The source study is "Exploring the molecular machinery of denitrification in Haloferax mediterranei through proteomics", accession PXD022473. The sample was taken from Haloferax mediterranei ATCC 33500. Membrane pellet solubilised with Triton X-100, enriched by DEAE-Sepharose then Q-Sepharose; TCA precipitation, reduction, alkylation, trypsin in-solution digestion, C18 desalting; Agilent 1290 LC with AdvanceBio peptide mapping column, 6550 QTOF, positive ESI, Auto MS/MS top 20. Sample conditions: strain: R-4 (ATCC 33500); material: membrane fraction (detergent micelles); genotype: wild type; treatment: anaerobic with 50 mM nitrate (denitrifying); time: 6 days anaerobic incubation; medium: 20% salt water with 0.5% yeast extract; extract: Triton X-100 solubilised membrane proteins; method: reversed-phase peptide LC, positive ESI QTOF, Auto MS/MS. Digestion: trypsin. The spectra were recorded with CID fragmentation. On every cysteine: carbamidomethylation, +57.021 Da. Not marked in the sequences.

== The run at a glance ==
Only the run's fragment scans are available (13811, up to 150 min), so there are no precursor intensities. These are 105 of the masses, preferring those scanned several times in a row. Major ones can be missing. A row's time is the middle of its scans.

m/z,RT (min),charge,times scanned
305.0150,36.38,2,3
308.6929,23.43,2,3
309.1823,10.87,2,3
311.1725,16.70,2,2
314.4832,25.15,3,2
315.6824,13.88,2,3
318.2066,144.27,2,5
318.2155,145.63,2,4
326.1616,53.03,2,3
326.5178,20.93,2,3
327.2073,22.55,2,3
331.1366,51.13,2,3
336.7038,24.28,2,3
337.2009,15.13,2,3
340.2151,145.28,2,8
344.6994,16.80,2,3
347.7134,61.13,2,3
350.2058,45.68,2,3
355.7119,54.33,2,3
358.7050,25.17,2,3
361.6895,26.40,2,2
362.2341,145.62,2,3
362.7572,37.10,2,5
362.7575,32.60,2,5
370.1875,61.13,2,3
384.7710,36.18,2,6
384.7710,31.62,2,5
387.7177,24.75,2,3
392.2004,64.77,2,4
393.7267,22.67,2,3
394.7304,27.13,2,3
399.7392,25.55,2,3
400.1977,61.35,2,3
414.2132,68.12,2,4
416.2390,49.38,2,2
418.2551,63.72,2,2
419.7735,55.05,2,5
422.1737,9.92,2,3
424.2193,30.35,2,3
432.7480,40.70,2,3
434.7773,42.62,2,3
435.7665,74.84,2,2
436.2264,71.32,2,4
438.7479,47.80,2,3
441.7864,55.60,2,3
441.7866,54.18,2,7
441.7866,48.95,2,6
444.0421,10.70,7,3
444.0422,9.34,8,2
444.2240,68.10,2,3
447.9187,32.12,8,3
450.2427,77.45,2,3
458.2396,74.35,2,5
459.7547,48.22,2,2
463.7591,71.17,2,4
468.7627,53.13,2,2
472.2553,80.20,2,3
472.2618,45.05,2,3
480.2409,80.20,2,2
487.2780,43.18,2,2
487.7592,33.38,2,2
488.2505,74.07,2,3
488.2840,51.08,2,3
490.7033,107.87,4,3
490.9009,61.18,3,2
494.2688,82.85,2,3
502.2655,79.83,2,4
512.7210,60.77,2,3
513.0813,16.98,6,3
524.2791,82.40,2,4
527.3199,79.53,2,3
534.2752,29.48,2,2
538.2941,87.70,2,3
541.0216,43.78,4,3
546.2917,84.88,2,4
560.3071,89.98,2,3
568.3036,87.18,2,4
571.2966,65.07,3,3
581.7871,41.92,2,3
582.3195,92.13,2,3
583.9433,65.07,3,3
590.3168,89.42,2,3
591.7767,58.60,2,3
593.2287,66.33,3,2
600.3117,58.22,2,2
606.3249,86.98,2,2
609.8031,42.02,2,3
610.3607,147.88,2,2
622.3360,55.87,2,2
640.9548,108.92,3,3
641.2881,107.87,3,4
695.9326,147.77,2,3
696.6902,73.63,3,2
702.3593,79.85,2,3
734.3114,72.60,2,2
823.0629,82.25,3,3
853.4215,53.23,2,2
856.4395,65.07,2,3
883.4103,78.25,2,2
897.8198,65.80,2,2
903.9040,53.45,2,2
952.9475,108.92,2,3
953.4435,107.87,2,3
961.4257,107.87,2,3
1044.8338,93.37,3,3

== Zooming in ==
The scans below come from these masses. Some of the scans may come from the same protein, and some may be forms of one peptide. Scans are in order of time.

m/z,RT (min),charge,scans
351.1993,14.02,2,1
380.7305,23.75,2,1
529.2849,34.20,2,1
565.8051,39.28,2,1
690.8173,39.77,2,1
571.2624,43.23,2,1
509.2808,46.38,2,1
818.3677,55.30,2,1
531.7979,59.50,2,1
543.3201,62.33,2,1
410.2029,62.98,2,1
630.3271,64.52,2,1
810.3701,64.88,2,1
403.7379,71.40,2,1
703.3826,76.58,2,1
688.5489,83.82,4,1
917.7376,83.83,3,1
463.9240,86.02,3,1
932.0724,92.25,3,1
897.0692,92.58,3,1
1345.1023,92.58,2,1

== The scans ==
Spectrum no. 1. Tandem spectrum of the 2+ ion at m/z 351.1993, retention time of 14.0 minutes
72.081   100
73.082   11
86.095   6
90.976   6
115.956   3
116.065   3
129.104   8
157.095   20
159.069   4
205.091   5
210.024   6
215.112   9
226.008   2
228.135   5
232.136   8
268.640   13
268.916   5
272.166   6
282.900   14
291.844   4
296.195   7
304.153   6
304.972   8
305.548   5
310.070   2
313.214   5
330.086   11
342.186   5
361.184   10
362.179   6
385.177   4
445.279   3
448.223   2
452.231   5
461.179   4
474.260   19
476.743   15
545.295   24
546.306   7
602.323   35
Putative IDs:
1. VGALEGR (99%)
Ion assignments: immonium V at 72.081, immonium L/I at 86.095, a2+ at 129.104, b2+ at 157.095, y2-NH3+ at 215.112, b3+ at 228.135, y2+ at 232.136, precursor-H2O++ at 342.186, y3+ at 361.184, y4+ at 474.260, y5+ at 545.295, y6+ at 602.323

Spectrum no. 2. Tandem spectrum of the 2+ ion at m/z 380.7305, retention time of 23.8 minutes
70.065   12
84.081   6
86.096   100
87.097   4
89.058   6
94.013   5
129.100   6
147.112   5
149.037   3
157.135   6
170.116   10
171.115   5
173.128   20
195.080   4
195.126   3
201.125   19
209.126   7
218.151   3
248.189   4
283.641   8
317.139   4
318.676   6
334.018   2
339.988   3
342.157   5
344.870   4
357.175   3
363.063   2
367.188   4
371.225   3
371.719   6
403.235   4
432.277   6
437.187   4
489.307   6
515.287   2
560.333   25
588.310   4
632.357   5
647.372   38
Putative IDs:
1. ISAGTLAK (99%)
Ion assignments: immonium K-NH3 at 84.081, immonium L/I at 86.096, y1+ at 147.112, a2+ at 173.128, b2+ at 201.125, y2+ at 218.151, y4+ at 432.277, y5+ at 489.307, y6+ at 560.333, y7+ at 647.372

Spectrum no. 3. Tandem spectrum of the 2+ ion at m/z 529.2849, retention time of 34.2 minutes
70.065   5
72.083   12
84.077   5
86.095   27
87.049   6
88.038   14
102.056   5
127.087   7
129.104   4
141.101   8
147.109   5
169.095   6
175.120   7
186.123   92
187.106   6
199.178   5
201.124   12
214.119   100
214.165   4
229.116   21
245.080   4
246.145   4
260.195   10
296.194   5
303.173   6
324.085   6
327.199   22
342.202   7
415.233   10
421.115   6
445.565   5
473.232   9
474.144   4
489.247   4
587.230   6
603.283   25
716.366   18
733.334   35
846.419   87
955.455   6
Putative IDs:
1. EVIINADAGR (99%)
Ion assignments: immonium V at 72.083, immonium L/I at 86.095, immonium D at 88.038, a1+ at 102.056, y1+ at 175.120, a2+ at 201.124, b2+ at 229.116, y3+ at 303.173, b3+ at 342.202, y8++ at 415.233, y5+ at 489.247, y6+ at 603.283, y7+ at 716.366

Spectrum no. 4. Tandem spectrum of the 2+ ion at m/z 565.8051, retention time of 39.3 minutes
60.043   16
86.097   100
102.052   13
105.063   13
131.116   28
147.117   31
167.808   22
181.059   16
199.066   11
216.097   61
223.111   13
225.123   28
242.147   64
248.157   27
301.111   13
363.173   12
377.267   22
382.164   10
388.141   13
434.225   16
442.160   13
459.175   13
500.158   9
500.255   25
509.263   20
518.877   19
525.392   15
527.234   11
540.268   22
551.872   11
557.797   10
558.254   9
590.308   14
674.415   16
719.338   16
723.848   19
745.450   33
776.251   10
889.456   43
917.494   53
Putative IDs:
1. IQGLEGVADTK (99%)
Ion assignments: immonium L/I at 86.097, b2-NH3+ at 225.123, b2+ at 242.147, y2+ at 248.157, y4+ at 434.225, y10-H2O++ at 500.255, y10++ at 509.263, y6+ at 590.308, y7+ at 719.338, y9+ at 889.456

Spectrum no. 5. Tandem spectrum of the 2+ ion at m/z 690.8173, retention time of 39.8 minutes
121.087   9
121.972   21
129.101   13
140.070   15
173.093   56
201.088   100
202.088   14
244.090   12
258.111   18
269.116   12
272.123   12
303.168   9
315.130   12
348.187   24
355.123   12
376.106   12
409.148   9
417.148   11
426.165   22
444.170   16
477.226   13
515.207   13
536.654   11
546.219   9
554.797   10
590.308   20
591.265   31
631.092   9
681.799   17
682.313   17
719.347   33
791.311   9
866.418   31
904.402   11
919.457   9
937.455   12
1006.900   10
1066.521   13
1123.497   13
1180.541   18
Putative IDs:
1. AEGGEAFELENSK (99%)
Ion assignments: y1-H2O+ at 129.101, a2+ at 173.093, b2+ at 201.088, EN internal at 244.090, b3+ at 258.111, b4+ at 315.130, y3+ at 348.187, b5-H2O+ at 426.165, b5+ at 444.170, y4+ at 477.226, b6+ at 515.207, y5+ at 590.308, precursor-H2O++ at 681.799, precursor-NH3++ at 682.313, y6+ at 719.347, b8+ at 791.311, y7+ at 866.418, b9+ at 904.402, y8-H2O+ at 919.457, y8+ at 937.455, y9+ at 1066.521, y11+ at 1180.541

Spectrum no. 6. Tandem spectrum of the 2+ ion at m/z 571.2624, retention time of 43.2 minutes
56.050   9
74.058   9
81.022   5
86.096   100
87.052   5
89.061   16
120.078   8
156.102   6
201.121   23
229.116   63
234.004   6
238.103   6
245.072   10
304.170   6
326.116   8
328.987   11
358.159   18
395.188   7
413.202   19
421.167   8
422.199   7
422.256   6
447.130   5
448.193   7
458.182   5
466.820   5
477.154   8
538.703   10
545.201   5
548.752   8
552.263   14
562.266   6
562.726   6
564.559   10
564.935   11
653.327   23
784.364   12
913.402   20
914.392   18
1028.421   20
Putative IDs:
1. IDEMTETFR (99%)
Ion assignments: immonium T at 74.058, immonium L/I at 86.096, immonium F at 120.078, a2+ at 201.121, b2+ at 229.116, b3+ at 358.159, y7-H2O++ at 448.193, precursor-H2O++ at 562.266, y5+ at 653.327, y6+ at 784.364, y7+ at 913.402, y8+ at 1028.421

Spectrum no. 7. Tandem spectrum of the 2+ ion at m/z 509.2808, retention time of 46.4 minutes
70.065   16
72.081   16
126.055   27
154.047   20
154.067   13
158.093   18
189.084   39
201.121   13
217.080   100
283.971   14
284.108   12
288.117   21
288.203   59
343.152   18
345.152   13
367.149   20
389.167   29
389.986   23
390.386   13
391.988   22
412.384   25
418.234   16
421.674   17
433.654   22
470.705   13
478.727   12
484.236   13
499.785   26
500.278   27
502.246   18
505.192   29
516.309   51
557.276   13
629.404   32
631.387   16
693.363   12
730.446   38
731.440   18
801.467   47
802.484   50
Putative IDs:
1. SEATLVEIR (98%)
Ion assignments: immonium V at 72.081, y1-NH3+ at 158.093, a2+ at 189.084, b2+ at 217.080, b3+ at 288.117, y2+ at 288.203, b4+ at 389.167, b5-H2O+ at 484.236, precursor-H2O++ at 500.278, b5+ at 502.246, y4+ at 516.309, y5+ at 629.404, y6+ at 730.446

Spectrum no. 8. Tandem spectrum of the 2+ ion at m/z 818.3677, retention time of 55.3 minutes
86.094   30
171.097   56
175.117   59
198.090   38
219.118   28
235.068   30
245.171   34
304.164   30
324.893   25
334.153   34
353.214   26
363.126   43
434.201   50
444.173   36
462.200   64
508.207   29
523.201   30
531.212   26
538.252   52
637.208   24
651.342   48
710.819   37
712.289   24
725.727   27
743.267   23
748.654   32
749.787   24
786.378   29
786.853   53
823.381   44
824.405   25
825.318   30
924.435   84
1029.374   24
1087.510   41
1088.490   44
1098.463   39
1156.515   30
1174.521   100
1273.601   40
Putative IDs:
1. AGSM(+15.99)VSYTGDISFER (99%)
Ion assignments: immonium L/I at 86.094, y1+ at 175.117, b3-H2O+ at 198.090, y2+ at 304.164, b4+ at 363.126, y3-NH3+ at 434.201, b5+ at 462.200, b6-H2O+ at 531.212, y4+ at 538.252, y5+ at 651.342, y12++ at 710.819, b7+ at 712.289, y7+ at 823.381, y8+ at 924.435, y9+ at 1087.510, b11+ at 1098.463, y10-H2O+ at 1156.515, y10+ at 1174.521, y11+ at 1273.601

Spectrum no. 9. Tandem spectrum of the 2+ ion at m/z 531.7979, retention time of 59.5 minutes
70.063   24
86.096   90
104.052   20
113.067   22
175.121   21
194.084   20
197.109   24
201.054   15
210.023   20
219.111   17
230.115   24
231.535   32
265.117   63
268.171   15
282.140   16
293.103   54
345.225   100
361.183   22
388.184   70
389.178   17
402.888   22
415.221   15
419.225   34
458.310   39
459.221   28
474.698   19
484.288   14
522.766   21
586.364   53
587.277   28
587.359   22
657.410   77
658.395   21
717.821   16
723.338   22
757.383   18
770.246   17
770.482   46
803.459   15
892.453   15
Putative IDs:
1. EYLAQIGLR (99%)
Ion assignments: immonium L/I at 86.096, y1+ at 175.121, a2+ at 265.117, y3+ at 345.225, b3-H2O+ at 388.184, y4+ at 458.310, b4-H2O+ at 459.221, y5+ at 586.364, b5-H2O+ at 587.277, y6+ at 657.410, b7-H2O+ at 757.383, y7+ at 770.482

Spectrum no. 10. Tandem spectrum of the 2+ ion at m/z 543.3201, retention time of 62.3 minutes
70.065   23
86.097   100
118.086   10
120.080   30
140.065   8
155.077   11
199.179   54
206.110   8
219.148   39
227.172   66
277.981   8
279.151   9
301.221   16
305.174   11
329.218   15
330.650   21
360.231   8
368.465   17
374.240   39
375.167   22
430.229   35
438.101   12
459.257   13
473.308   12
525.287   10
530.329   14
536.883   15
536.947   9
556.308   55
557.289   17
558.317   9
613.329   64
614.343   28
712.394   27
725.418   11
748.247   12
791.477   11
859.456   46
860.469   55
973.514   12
Putative IDs:
1. ILFVGPPGTGK (99%)
Ion assignments: immonium P at 70.065, immonium L/I at 86.097, immonium F at 120.080, a2+ at 199.179, b2+ at 227.172, y3+ at 305.174, b3+ at 374.240, y9++ at 430.229, y5+ at 459.257, b4+ at 473.308, b5+ at 530.329, y6+ at 556.308, y7+ at 613.329, y8+ at 712.394, y9+ at 859.456

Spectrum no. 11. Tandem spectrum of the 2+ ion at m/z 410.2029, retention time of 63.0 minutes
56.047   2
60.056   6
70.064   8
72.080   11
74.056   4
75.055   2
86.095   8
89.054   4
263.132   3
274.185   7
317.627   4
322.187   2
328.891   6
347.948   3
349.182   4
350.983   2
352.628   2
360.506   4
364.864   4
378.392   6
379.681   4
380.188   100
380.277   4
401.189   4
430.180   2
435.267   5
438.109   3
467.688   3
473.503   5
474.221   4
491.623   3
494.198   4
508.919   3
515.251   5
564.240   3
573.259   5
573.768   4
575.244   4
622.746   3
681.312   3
Putative IDs: unassigned

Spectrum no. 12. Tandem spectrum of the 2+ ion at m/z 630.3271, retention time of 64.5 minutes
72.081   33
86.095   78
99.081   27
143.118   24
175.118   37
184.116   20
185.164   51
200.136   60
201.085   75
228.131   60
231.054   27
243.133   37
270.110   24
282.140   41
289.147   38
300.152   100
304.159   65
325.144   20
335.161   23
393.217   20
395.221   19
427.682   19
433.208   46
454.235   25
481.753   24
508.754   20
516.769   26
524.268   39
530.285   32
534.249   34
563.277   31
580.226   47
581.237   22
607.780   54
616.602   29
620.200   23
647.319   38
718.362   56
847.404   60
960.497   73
Putative IDs:
1. EAVLEALTEER (99%)
Ion assignments: immonium V at 72.081, immonium L/I at 86.095, y1+ at 175.118, b2+ at 201.085, LE internal at 243.133, b3-H2O+ at 282.140, b3+ at 300.152, y2+ at 304.159, b4-H2O+ at 395.221, y3+ at 433.208, b5-H2O+ at 524.268, y9++ at 530.285, y4+ at 534.249, y5+ at 647.319, y6+ at 718.362, y7+ at 847.404, y8+ at 960.497

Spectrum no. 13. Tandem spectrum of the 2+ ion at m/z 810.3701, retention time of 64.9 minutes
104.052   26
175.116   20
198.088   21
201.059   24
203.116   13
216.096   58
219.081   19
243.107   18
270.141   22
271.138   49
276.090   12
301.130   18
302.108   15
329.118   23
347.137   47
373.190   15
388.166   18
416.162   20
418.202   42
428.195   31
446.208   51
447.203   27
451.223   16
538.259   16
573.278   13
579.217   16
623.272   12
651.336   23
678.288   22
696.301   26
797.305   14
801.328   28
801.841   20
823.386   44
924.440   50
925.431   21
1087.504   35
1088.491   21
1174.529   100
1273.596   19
Against scan 8, the neutral mass is about 16.00 Da lighter. The peaks in common include that scan's y1+, y4+, y5+, y7+, y8+, y9+, y10+ and y11+. Moved by the same mass: scan 8's b4+ to 347.137, b5+ to 446.208, b7+ to 696.301.
Putative IDs:
1. AGSMVSYTGDISFER (99%)
Ion assignments: immonium M at 104.052, y1+ at 175.116, b3-H2O+ at 198.088, b3+ at 216.096, b4+ at 347.137, b5-H2O+ at 428.195, b5+ at 446.208, y3+ at 451.223, y4+ at 538.259, y5+ at 651.336, b7-H2O+ at 678.288, b7+ at 696.301, precursor-NH3++ at 801.841, y7+ at 823.386, y8+ at 924.440, y9+ at 1087.504, y10+ at 1174.529, y11+ at 1273.596

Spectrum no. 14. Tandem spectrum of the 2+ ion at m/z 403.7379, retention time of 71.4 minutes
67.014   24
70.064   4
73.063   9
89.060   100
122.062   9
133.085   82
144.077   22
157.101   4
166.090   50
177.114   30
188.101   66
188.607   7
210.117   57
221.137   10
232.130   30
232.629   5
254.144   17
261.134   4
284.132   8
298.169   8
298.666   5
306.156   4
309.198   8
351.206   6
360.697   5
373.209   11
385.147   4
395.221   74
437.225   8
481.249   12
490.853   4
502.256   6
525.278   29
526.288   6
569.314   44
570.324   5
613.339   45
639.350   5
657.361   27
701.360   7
Putative IDs: no peptide assigned

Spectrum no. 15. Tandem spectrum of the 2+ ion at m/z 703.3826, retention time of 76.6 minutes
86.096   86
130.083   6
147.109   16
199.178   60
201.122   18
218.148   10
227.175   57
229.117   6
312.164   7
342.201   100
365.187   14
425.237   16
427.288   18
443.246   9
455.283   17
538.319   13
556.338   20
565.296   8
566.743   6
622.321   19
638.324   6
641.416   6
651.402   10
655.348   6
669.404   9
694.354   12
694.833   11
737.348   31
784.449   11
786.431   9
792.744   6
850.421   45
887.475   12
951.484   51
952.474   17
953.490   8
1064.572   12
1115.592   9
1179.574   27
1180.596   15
Putative IDs:
1. LLDITLDGSIM(+15.99)AK (99%)
Ion assignments: immonium L/I at 86.096, a2+ at 199.178, y2-NH3+ at 201.122, y2+ at 218.148, b2+ at 227.175, LD internal at 229.117, b3+ at 342.201, y3+ at 365.187, a4+ at 427.288, LDIT internal at 443.246, b4+ at 455.283, b5-H2O+ at 538.319, b5+ at 556.338, y5+ at 565.296, y6+ at 622.321, y12-NH3++ at 638.324, b6-H2O+ at 651.402, y7+ at 737.348, b7+ at 784.449, y8-CH4SO+ at 786.431, y8+ at 850.421, y9-CH4SO+ at 887.475, y9+ at 951.484, y10+ at 1064.572, y11-CH4SO+ at 1115.592, y11+ at 1179.574

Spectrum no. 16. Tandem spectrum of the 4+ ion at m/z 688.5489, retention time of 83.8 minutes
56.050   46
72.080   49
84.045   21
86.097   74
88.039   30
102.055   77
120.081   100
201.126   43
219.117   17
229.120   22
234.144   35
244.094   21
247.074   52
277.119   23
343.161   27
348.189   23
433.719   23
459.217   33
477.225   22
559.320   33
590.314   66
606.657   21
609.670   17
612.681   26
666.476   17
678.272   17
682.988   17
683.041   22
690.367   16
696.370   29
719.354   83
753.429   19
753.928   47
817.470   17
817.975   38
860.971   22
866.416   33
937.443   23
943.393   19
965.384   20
Against scan 5, this peptide measures about 1370.55 Da heavier. The peaks in common include that scan's y3+, y4+, y5+, y6+ and y7+.
Putative IDs:
1. MDVDEFIDTHAPAEGGEAFELENSK (90%)
Ion assignments: immonium V at 72.080, immonium E-H2O at 84.045, immonium L/I at 86.097, immonium D at 88.039, immonium E at 102.055, immonium F at 120.081, y2+ at 234.144, EN internal at 244.094, b2+ at 247.074, EF internal at 277.119, y3+ at 348.189, y7++ at 433.719, y4-H2O+ at 459.217, y4+ at 477.225, y5+ at 590.314, y6+ at 719.354, y7+ at 866.416, b18++ at 943.393, b8+ at 965.384

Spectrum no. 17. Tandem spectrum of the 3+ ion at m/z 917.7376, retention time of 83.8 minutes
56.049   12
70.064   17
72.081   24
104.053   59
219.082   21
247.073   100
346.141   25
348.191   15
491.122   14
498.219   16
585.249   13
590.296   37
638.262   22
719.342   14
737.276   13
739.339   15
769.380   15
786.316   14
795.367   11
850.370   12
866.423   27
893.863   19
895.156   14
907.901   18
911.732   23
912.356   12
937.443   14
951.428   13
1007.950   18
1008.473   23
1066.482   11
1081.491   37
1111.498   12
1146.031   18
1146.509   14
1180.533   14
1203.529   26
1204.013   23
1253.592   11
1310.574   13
Same neutral mass as scan 16, at another charge and at about the same time. Shared peaks include that scan's b2+, y3+, y6+ and y7+.
Putative IDs:
1. MDVDEFIDTHAPAEGGEAFELENSK (90%)
Ion assignments: immonium P at 70.064, immonium V at 72.081, immonium M at 104.053, a2+ at 219.082, b2+ at 247.073, b3+ at 346.141, y3+ at 348.191, y6+ at 719.342, b6+ at 737.276, y14++ at 739.339, b7+ at 850.370, y7+ at 866.423, precursor-H2O+++ at 911.732, y8+ at 937.443, y18++ at 951.428, y19++ at 1007.950, y9+ at 1066.482, y20++ at 1081.491, y21++ at 1146.031, y11+ at 1180.533, y22++ at 1203.529, y24++ at 1310.574

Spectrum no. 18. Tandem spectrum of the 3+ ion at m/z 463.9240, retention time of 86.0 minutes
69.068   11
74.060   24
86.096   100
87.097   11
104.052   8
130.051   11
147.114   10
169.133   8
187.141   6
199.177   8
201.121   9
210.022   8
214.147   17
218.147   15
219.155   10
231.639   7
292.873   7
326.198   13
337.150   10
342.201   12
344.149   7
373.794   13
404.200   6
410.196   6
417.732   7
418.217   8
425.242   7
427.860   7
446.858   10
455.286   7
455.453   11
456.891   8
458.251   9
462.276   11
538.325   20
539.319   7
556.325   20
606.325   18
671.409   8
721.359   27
Against scan 15, this peptide measures about 16.00 Da lighter. The peaks in common include scan 15's b3+, b4+, b5+ and y2+. Shifted by that mass: that scan's y6+ to 606.325, y7+ to 721.359.
Putative IDs:
1. LLDITLDGSIMAK (99%)
Ion assignments: y1++ at 74.060, immonium L/I at 86.096, immonium M at 104.052, y1+ at 147.114, a2+ at 199.177, y2-NH3+ at 201.121, y2+ at 218.147, y4++ at 231.639, b3+ at 342.201, b4+ at 455.286, precursor-NH3+++ at 458.251, y4+ at 462.276, b5-H2O+ at 538.325, b5+ at 556.325, y6+ at 606.325, y7+ at 721.359

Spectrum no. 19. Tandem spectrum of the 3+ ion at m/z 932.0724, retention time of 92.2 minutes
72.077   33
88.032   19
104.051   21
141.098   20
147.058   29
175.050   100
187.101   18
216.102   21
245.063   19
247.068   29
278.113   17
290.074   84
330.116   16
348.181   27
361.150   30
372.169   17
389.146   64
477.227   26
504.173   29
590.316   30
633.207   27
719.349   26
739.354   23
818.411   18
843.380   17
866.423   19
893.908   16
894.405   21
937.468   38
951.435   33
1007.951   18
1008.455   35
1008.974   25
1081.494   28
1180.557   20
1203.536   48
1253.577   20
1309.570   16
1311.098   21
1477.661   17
Compared with scan 17, this peptide measures about 43.00 Da heavier. Recurring here: that scan's y6+, y7+, y11+, y14++, y18++, y19++, y20++ and y22++. Moved by the same mass: scan 17's b2+ to 290.074, b3+ to 389.146.
Putative IDs:
1. (+43.01)-MDVDEFIDTHAPAEGGEAFELENSK (90%)
Ion assignments: immonium M at 104.051, a1+ at 147.058, b1+ at 175.050, b2+ at 290.074, y3+ at 348.181, a3+ at 361.150, b3+ at 389.146, y4+ at 477.227, b4+ at 504.173, y5+ at 590.316, b5+ at 633.207, y6+ at 719.349, y14++ at 739.354, y16++ at 843.380, y7+ at 866.423, y17++ at 893.908, y17++ M+1 at 894.405, y8+ at 937.468, y18++ at 951.435, y19++ at 1007.951, y19++ M+1 at 1008.455, y20++ at 1081.494, y11+ at 1180.557, y22++ at 1203.536, y12+ at 1309.570, y14+ at 1477.661

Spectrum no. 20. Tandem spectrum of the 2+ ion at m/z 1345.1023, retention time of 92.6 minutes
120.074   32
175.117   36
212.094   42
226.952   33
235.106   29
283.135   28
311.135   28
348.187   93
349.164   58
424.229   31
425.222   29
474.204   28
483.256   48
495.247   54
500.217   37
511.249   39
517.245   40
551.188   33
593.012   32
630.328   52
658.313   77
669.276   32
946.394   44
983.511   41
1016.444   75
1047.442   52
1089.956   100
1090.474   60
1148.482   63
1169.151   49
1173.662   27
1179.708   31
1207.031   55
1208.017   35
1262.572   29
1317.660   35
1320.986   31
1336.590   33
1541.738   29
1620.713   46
Putative IDs:
1. YLAYFPAGGEEMVLTTNYDSYER (90%)
Ion assignments: y1+ at 175.117, b3+ at 348.187, a4+ at 483.256, b4+ at 511.249, a5+ at 630.328, b5+ at 658.313, y5+ at 669.276, y7+ at 946.394, y18++ at 1016.444, y8+ at 1047.442, y9+ at 1148.482, y21++ at 1207.031, precursor-NH3++ at 1336.590, b14+ at 1541.738, y13+ at 1620.713

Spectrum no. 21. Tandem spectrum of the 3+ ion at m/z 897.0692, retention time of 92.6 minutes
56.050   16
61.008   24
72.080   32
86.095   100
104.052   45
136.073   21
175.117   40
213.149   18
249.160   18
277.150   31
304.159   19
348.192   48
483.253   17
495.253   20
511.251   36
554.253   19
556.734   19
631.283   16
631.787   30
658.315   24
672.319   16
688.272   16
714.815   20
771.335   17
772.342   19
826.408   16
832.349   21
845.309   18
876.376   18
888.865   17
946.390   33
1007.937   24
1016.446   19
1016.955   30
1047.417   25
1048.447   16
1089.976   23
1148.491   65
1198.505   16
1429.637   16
The same neutral mass as scan 20, in a different charge state and at about the same time. Shared peaks include scan 20's b3+, b4+, b5+, y1+, y7+, y9+ and y18++.
Putative IDs:
1. YLAYFPAGGEEMVLTTNYDSYER (99%)
Ion assignments: immonium V at 72.080, immonium L/I at 86.095, immonium M at 104.052, immonium Y at 136.073, y1+ at 175.117, a2+ at 249.160, b2+ at 277.150, y2+ at 304.159, b3+ at 348.192, a4+ at 483.253, LAYF internal at 495.253, b4+ at 511.251, y4+ at 554.253, y10++ at 631.283, b5+ at 658.315, b7+ at 826.408, y6+ at 832.349, y7+ at 946.390, y18-NH3++ at 1007.937, y18++ at 1016.446, y18++ M+1 at 1016.955, y8+ at 1047.417, y19++ at 1089.976, y9+ at 1148.491, y21-NH3++ at 1198.505

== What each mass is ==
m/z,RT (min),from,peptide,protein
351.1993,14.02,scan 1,VGALEGR,rpoB'
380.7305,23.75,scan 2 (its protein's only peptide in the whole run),ISAGTLAK,copA3 (rests on one peptide)
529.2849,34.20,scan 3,EVIINADAGR,rpoB'
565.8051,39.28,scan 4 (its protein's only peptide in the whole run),IQGLEGVADTK,lrp (rests on one peptide)
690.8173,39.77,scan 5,AEGGEAFELENSK,AIM24 family protein (I3R4J6)
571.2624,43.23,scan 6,IDEMTETFR,avtA
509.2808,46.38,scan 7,SEATLVEIR,Uncharacterized protein (I3R5L4)
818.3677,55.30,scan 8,AGSM(+15.99)VSYTGDISFER,AIM24 family protein (I3R4J6)
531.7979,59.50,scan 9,EYLAQIGLR,spoVK
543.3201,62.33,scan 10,ILFVGPPGTGK,spoVK
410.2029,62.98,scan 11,no label,-
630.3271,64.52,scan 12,EAVLEALTEER,spoVK
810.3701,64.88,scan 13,AGSMVSYTGDISFER,AIM24 family protein (I3R4J6)
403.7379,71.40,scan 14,no label,-
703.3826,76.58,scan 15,LLDITLDGSIM(+15.99)AK,AIM24 family protein (I3R4J6)
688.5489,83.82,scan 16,MDVDEFIDTHAPAEGGEAFELENSK,AIM24 family protein (I3R4J6)
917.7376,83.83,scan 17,MDVDEFIDTHAPAEGGEAFELENSK,AIM24 family protein (I3R4J6)
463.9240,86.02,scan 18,LLDITLDGSIMAK,AIM24 family protein (I3R4J6)
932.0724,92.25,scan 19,(+43.01)-MDVDEFIDTHAPAEGGEAFELENSK,AIM24 family protein (I3R4J6)
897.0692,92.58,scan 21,YLAYFPAGGEEMVLTTNYDSYER,Uncharacterized protein (I3R5L4)
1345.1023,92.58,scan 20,YLAYFPAGGEEMVLTTNYDSYER,Uncharacterized protein (I3R5L4)

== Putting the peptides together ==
- Scans 1 and 3: 2 peptides of DNA-directed RNA polymerase subunit beta (rpoB', I3R1G1). These scans cover residues 53-62 and 422-428 of its 609 residues.
- Scans 5, 8, 13, 15, 16, 17, 18 and 19: 4 peptides of AIM24 family protein (HFX_1448, I3R4J6). These scans cover residues 1-53 of its 220 residues.
- Scans 7, 20 and 21: 2 peptides of Uncharacterized protein (HFX_1826, I3R5L4). These scans cover residues 119-127 and 224-246 of its 285 residues.
- Scans 9, 10 and 12: 3 peptides of AAA ATPase (spoVK, I3R633). These scans cover residues 206-214, 219-229 and 393-403 of its 469 residues.